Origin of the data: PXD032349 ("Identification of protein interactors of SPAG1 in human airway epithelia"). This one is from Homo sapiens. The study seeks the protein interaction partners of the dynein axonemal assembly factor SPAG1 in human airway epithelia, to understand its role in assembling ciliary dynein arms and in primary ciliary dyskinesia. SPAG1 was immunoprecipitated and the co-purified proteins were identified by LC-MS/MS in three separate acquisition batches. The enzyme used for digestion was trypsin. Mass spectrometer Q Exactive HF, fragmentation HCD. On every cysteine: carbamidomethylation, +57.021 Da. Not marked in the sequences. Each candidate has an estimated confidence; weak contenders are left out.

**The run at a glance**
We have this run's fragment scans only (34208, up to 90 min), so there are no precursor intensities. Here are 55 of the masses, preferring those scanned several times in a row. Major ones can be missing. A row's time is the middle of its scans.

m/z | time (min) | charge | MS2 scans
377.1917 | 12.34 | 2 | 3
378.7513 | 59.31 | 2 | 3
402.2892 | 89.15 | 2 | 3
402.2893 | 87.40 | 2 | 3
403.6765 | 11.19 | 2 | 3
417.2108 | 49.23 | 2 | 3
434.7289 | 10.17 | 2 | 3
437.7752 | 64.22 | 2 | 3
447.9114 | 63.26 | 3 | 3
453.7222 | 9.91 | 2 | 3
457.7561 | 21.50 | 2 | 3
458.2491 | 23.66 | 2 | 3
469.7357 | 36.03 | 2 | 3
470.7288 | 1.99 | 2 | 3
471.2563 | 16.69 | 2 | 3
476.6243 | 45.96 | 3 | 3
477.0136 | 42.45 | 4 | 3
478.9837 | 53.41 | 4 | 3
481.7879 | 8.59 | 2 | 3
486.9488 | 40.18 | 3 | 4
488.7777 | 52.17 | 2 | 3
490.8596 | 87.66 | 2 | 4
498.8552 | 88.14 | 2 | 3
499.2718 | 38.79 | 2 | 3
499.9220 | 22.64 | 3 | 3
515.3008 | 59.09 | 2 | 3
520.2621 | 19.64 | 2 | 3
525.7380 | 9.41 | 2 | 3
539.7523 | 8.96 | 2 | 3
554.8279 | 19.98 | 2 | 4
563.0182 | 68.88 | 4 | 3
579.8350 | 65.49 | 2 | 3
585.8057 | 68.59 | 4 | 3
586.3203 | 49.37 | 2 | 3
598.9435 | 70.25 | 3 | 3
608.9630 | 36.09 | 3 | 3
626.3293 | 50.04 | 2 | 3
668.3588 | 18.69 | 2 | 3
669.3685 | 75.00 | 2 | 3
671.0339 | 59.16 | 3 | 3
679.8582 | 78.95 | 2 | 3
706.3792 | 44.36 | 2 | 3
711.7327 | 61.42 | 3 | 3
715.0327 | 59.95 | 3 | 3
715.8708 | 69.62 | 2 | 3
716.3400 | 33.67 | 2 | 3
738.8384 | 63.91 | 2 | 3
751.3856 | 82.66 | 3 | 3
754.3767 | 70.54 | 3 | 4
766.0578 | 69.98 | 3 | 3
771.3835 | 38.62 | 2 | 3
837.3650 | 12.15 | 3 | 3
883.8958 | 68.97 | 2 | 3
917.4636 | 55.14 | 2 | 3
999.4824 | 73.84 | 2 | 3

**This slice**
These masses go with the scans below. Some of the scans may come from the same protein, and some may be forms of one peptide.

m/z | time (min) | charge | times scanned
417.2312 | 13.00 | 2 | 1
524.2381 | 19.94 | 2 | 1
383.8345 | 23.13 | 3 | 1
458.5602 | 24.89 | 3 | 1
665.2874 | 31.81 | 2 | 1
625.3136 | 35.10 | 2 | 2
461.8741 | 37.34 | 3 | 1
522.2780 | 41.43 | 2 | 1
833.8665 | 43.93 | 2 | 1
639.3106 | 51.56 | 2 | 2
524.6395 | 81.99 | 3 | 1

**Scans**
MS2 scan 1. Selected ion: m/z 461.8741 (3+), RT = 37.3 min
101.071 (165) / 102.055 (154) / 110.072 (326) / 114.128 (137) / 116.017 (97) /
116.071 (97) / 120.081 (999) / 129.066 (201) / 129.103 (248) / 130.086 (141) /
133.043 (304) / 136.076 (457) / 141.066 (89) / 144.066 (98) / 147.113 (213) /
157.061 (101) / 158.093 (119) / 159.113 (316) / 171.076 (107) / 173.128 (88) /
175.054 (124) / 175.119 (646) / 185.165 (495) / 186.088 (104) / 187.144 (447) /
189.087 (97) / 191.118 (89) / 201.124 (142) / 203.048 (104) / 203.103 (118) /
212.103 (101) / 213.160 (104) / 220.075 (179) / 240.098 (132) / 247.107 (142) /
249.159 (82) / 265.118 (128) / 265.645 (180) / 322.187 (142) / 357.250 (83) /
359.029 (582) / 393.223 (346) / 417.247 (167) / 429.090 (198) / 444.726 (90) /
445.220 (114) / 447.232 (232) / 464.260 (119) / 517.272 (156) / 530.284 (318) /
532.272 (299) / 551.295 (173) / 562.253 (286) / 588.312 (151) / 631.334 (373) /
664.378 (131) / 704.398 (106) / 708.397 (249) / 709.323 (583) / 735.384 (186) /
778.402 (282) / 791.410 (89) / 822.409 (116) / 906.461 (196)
Top hit: CSTEQFTHAFR
Certainty: 0.99
Peak annotations: 175.119 = y1+, 322.187 = y2+, 393.223 = y3+, 530.284 = y4+, 265.645 = y4++, 631.334 = y5+, 778.402 = y6+, 906.461 = y7+, 158.093 = y1-NH3+, 444.726 = y7-H2O++, 445.220 = y7-NH3++, 133.043 = a1+, 220.075 = a2+, 101.071 = imm. Q, 102.055 = imm. E, 110.072 = imm. H, 120.081 = imm. F

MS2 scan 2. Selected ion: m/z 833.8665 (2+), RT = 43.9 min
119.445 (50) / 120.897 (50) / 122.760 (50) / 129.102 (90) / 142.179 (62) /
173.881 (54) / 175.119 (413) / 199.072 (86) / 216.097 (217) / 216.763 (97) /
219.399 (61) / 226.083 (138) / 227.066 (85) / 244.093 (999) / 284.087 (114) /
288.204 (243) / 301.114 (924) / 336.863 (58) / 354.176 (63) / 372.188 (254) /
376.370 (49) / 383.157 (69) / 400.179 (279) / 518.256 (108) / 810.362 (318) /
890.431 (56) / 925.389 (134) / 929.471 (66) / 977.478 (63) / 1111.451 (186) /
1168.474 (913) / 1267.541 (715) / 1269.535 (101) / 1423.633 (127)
Top hit: NEGVVGGEDYEEVDR
Certainty: 0.99
Peak annotations: 175.119 = y1+, 518.256 = y4+, 810.362 = y6+, 925.389 = y7+, 1111.451 = y9+, 1168.474 = y10+, 1267.541 = y11+, 1423.633 = y13+, 244.093 = b2+, 301.114 = b3+, 400.179 = b4+, 372.188 = y3-NH3+, 226.083 = b2-H2O+, 227.066 = b2-NH3+, 284.087 = b3-NH3+, 383.157 = b4-NH3+, 216.097 = a2+

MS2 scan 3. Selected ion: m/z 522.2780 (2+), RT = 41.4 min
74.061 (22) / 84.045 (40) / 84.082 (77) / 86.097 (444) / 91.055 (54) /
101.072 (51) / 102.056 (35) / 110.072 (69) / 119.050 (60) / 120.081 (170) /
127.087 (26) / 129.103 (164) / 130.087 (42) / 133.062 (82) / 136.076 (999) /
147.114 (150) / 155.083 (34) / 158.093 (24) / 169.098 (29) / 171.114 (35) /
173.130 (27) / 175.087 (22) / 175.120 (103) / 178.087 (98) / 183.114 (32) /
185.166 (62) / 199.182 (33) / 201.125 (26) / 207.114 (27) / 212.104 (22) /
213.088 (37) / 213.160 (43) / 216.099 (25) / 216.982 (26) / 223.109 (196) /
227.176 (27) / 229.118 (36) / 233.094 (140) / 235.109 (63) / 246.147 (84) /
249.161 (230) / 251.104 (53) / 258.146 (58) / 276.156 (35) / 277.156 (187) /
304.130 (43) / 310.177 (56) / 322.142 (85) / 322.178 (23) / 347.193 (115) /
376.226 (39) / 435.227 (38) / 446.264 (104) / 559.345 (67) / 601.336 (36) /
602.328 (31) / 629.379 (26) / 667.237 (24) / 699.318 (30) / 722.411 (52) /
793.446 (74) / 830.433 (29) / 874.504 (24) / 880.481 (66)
Top hit: YSAYLVAEK
Certainty: 0.90
Peak annotations: 147.114 = y1+, 276.156 = y2+, 347.193 = y3+, 446.264 = y4+, 559.345 = y5+, 722.411 = y6+, 793.446 = y7+, 880.481 = y8+, 251.104 = b2+, 322.142 = b3+, 129.103 = y1-H2O+, 130.087 = y1-NH3+, 258.146 = y2-H2O+, 233.094 = b2-H2O+, 304.130 = b3-H2O+, 223.109 = a2+, 171.114 = VA internal, 185.166 = LV-CO internal, 207.114 = AY-CO internal, 213.160 = LV internal, 235.109 = AY internal, 249.161 = YL-CO internal, 277.156 = YL internal, 376.226 = YLV internal, 435.227 = SAYL internal, 84.045 = imm. E-H2O, 84.082 = imm. K-NH3, 86.097 = imm. L/I, 102.056 = imm. E, 136.076 = imm. Y

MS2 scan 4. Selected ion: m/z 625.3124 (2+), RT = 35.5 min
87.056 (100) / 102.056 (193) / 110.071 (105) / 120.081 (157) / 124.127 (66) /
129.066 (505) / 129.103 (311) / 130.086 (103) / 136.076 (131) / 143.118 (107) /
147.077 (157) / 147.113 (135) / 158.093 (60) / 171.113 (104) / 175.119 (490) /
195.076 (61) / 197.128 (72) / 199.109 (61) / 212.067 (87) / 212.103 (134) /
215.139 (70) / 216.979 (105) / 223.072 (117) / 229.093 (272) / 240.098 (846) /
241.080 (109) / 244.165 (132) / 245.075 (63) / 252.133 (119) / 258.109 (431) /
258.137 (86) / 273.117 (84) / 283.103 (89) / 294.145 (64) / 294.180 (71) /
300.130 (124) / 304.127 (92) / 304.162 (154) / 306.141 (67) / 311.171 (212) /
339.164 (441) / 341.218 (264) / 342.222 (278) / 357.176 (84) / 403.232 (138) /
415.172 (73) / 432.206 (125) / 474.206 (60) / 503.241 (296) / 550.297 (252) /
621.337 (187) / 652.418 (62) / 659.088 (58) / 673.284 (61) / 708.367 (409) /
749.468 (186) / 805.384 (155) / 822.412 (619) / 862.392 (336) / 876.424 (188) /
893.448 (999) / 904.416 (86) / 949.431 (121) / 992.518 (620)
Top hit: EQVANSAFVER
Certainty: 0.99
Peak annotations: 175.119 = y1+, 304.162 = y2+, 403.232 = y3+, 550.297 = y4+, 621.337 = y5+, 311.171 = y5++, 708.367 = y6+, 822.412 = y7+, 893.448 = y8+, 992.518 = y9+, 258.109 = b2+, 357.176 = b3+, 158.093 = y1-NH3+, 805.384 = y7-NH3+, 876.424 = y8-NH3+, 240.098 = b2-H2O+, 241.080 = b2-NH3+, 339.164 = b3-H2O+, 102.056 = a1+, 143.118 = VA-CO internal, 171.113 = VA internal, 273.117 = ANS internal, 87.056 = imm. N, 120.081 = imm. F

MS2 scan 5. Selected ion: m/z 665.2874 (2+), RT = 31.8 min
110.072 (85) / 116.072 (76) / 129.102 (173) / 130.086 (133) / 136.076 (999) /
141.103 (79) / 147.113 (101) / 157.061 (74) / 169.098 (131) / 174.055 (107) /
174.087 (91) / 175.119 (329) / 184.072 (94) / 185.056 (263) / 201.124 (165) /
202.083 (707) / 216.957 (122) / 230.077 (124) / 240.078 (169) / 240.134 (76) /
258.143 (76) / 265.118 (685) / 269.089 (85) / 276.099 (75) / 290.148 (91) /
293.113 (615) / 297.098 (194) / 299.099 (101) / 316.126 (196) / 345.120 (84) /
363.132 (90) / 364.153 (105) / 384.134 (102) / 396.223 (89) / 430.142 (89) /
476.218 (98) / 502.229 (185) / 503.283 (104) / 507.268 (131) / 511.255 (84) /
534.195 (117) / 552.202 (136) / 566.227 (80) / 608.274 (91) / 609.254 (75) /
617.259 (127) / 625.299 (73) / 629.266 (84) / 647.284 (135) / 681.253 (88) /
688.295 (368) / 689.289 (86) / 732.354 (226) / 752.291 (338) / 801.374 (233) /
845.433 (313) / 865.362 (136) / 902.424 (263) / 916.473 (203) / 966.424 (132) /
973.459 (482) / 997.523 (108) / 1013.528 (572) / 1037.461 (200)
Top hit: YEATIADM(ox)EDR
Certainty: 0.99
Peak annotations: 175.119 = y1+, 290.148 = y2+, 566.227 = y4+, 681.253 = y5+, 752.291 = y6+, 966.424 = y8+, 1037.461 = y9+, 293.113 = b2+, 364.153 = b3+, 502.229 = y4-CH4SO+, 617.259 = y5-CH4SO+, 688.295 = y6-CH4SO+, 801.374 = y7-CH4SO+, 902.424 = y8-CH4SO+, 973.459 = y9-CH4SO+, 265.118 = a2+, 136.076 = imm. Y
Likely interfering peptide: NSNPALNDNLEK (2+, m/z 664.82): 147.113 = y1+, 202.083 = b2+, 316.126 = b3+, 503.283 = y4+, 732.354 = y6+, 916.473 = y8+, 1013.528 = y9+

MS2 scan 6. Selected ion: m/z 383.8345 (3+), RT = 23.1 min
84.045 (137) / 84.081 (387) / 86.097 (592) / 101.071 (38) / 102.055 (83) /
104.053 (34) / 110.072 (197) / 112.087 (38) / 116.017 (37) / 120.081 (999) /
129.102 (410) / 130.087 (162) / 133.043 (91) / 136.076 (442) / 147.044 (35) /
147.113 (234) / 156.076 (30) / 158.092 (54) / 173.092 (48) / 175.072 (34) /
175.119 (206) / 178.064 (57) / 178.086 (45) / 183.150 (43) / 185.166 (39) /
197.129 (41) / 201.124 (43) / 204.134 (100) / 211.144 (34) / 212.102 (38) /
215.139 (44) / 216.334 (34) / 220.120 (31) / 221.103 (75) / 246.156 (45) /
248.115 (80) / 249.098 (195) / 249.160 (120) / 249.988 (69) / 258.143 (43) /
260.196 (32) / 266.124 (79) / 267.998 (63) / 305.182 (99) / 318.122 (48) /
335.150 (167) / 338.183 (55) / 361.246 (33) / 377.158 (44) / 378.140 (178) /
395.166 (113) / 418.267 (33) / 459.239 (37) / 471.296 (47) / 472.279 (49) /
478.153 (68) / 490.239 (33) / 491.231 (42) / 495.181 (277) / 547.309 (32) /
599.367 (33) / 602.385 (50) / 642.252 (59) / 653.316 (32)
Top hit: QHELFCCR
Certainty: 0.99
Peak annotations: 175.119 = y1+, 335.150 = y2+, 495.181 = y3+, 642.252 = y4+, 266.124 = b2+, 395.166 = b3+, 158.092 = y1-NH3+, 318.122 = y2-NH3+, 478.153 = y3-NH3+, 248.115 = b2-H2O+, 249.098 = b2-NH3+, 377.158 = b3-H2O+, 378.140 = b3-NH3+, 490.239 = b4-H2O+, 491.231 = b4-NH3+, 101.071 = a1+, 84.045 = imm. E-H2O, 86.097 = imm. L/I, 102.055 = imm. E, 110.072 = imm. H, 112.087 = imm. R-NH3, 120.081 = imm. F, 133.043 = imm. C(cam)

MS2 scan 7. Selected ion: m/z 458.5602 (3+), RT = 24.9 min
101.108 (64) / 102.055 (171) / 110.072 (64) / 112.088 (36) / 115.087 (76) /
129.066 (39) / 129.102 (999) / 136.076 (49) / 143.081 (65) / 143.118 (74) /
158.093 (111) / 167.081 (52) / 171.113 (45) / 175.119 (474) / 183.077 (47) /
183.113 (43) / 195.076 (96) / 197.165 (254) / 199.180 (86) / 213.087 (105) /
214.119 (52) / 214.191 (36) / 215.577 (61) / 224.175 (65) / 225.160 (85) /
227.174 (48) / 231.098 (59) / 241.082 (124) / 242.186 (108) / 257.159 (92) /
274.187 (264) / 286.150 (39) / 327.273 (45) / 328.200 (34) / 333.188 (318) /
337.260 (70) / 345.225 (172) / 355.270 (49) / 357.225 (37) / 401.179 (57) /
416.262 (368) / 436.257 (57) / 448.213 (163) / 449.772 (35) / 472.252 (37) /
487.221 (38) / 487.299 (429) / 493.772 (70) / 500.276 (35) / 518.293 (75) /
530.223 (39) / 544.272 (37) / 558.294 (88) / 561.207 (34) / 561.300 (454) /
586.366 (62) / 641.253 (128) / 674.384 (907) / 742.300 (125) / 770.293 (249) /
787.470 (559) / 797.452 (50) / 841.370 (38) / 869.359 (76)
Top hit: EEEDREVAAAVR
Certainty: 0.99
Peak annotations: 175.119 = y1+, 274.187 = y2+, 345.225 = y3+, 416.262 = y4+, 487.299 = y5+, 586.366 = y6+, 436.257 = y8++, 493.772 = y9++, 558.294 = y10++, 158.093 = y1-NH3+, 257.159 = y2-NH3+, 328.200 = y3-NH3+, 241.082 = b2-H2O+, 641.253 = b5-H2O+, 770.293 = b6-H2O+, 869.359 = b7-H2O+, 102.055 = a1+, 231.098 = a2+, 214.119 = AAA internal, 401.179 = EDR internal, 530.223 = EEDR internal, 112.088 = imm. R-NH3

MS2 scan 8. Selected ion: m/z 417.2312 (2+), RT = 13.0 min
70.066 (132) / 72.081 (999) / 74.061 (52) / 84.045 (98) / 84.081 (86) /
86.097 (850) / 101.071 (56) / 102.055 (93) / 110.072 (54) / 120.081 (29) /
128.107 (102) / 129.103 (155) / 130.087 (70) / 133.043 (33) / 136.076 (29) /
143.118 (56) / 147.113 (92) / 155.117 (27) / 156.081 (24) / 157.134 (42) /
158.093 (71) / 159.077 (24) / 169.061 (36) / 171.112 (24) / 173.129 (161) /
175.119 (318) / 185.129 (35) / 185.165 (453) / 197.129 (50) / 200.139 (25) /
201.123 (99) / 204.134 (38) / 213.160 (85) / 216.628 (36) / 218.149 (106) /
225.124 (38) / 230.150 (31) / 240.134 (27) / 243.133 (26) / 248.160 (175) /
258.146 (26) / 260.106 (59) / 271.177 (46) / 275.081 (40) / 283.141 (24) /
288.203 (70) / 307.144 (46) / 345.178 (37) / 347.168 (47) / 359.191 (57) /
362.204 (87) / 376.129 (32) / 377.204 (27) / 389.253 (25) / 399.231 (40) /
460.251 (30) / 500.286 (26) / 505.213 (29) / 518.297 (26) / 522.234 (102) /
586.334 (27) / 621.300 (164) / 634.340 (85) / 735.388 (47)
Top hit: VIVCNTK
Certainty: 0.99
Peak annotations: 147.113 = y1+, 248.160 = y2+, 362.204 = y3+, 522.234 = y4+, 621.300 = y5+, 213.160 = b2+, 129.103 = y1-H2O+, 130.087 = y1-NH3+, 230.150 = y2-H2O+, 345.178 = y3-NH3+, 185.165 = a2+, 260.106 = VC internal, 275.081 = CN internal, 376.129 = CNT internal, 72.081 = imm. V, 74.061 = imm. T, 84.081 = imm. K-NH3, 86.097 = imm. L/I, 133.043 = imm. C(cam)

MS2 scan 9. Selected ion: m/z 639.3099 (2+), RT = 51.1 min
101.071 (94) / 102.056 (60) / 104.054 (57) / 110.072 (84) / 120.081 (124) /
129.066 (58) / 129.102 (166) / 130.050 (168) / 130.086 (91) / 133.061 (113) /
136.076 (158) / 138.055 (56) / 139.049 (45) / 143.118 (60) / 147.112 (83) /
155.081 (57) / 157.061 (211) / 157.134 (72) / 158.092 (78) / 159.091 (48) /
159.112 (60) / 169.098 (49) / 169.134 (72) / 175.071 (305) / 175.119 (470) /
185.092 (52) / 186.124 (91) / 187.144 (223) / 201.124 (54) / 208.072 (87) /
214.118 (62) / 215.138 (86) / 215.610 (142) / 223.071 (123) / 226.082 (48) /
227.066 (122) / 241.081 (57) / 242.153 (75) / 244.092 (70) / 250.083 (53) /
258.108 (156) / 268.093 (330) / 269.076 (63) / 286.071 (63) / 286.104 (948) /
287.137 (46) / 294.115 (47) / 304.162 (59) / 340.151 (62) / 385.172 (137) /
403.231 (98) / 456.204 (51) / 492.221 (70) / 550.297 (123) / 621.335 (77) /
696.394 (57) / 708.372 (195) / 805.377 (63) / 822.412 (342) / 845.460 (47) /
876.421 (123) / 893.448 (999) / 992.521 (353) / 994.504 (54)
Relative to scan 4, the neutral mass is about 27.99 Da heavier. The peaks in common include that scan's y2+, y3+, y4+, y5+, y6+, y7+, y8+ and y9+. Moved by the same mass: that scan's b2+ to 286.104, b3+ to 385.172.
Top hit: (fo)-EQVANSAFVER
Certainty: 0.90
Peak annotations: 175.119 = y1+, 304.162 = y2+, 403.231 = y3+, 550.297 = y4+, 621.335 = y5+, 708.372 = y6+, 822.412 = y7+, 893.448 = y8+, 992.521 = y9+, 286.104 = b2+, 385.172 = b3+, 456.204 = b4+, 158.092 = y1-NH3+, 287.137 = y2-NH3+, 805.377 = y7-NH3+, 876.421 = y8-NH3+, 268.093 = b2-H2O+, 269.076 = b2-NH3+, 130.050 = a1+, 258.108 = a2+, 101.071 = imm. Q, 102.056 = imm. E, 120.081 = imm. F

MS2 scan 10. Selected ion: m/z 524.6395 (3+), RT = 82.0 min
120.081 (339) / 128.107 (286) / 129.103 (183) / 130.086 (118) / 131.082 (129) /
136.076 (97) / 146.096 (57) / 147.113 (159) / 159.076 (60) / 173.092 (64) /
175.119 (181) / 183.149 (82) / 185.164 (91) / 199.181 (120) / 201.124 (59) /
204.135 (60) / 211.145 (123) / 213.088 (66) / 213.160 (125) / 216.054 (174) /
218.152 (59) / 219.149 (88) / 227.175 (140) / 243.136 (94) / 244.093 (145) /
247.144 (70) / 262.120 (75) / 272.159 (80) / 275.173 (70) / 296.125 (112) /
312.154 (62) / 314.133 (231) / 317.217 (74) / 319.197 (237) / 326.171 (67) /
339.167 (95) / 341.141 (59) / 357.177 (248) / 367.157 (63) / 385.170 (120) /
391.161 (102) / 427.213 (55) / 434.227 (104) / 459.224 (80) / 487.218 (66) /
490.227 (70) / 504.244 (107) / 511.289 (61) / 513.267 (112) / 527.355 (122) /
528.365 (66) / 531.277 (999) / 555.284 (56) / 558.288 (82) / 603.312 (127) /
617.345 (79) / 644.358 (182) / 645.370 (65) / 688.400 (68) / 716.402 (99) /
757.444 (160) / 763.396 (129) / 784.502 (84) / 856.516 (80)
Top hit: VFNELLVLLPDTAK
Certainty: 0.99
Peak annotations: 147.113 = y1+, 218.152 = y2+, 319.197 = y3+, 434.227 = y4+, 531.277 = y5+, 644.358 = y6+, 757.444 = y7+, 856.516 = y8+, 247.144 = b2+, 490.227 = b4+, 603.312 = b5+, 716.402 = b6+, 129.103 = y1-H2O+, 130.086 = y1-NH3+, 201.124 = y2-NH3+, 513.267 = y5-H2O+, 219.149 = a2+, 688.400 = a6+, 296.125 = PDT-H2O internal, 314.133 = PDT internal, 326.171 = LPD internal, 339.167 = NEL-H2O internal, 357.177 = NEL internal, 385.170 = PDTA internal, 391.161 = FNE internal, 504.244 = FNEL internal, 120.081 = imm. F

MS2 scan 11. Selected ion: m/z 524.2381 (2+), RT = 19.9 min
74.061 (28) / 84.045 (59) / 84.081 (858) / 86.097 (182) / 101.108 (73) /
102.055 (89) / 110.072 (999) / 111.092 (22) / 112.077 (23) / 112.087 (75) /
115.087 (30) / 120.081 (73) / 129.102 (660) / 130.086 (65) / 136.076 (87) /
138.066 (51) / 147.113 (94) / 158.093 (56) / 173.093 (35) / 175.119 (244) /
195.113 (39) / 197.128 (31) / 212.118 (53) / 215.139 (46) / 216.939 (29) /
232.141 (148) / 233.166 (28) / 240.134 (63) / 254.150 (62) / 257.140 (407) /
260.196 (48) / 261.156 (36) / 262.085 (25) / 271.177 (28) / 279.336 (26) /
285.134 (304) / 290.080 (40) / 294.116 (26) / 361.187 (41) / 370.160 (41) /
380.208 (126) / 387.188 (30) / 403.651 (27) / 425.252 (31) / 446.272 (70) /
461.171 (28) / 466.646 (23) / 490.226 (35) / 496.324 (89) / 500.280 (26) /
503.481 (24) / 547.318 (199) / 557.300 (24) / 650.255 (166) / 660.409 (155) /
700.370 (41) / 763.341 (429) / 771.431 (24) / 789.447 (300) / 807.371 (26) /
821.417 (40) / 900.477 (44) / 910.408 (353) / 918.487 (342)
Top hit: HFLCEEGR
Certainty: 0.99
Peak annotations: 175.119 = y1+, 232.141 = y2+, 361.187 = y3+, 490.226 = y4+, 650.255 = y5+, 763.341 = y6+, 910.408 = y7+, 285.134 = b2+, 158.093 = y1-NH3+, 380.208 = b3-H2O+, 257.140 = a2+, 262.085 = CE-CO internal, 290.080 = CE internal, 84.045 = imm. E-H2O, 86.097 = imm. L/I, 102.055 = imm. E, 110.072 = imm. H, 112.087 = imm. R-NH3, 120.081 = imm. F

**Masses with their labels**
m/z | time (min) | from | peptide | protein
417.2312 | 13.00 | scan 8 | VIVCNTK | LGALS3
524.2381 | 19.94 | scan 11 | HFLCEEGR | ZNF598
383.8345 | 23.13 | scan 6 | QHELFCCR | ZNF598
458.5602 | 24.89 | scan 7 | EEEDREVAAAVR | ZNF598
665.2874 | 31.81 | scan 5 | YEATIADM(ox)EDR | MYH14
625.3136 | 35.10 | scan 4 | EQVANSAFVER | HSP90AB1 (or a close relative)
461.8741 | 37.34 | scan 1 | CSTEQFTHAFR | ZNF598
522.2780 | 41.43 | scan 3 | YSAYLVAEK | HSP90AB1 (or a close relative)
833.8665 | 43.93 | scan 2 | NEGVVGGEDYEEVDR | ZNF598
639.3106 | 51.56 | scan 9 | (fo)-EQVANSAFVER | HSP90AB1 (or a close relative)
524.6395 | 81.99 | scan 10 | VFNELLVLLPDTAK | ZNF598

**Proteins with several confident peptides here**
- Scans 1, 2, 6, 7, 10 and 11: 6 peptides of E3 ubiquitin-protein ligase ZNF598 (ZNF598, Q86UK7). These scans cover residues 141-148, 239-257, 297-311, 339-350 and 810-823 of its 904 residues.
- Scans 3, 4 and 9: 2 peptides of Heat shock protein HSP 90-beta (HSP90AB1, P08238). These scans cover residues 134-142 and 492-502 of its 724 residues. Each could also come from a close relative.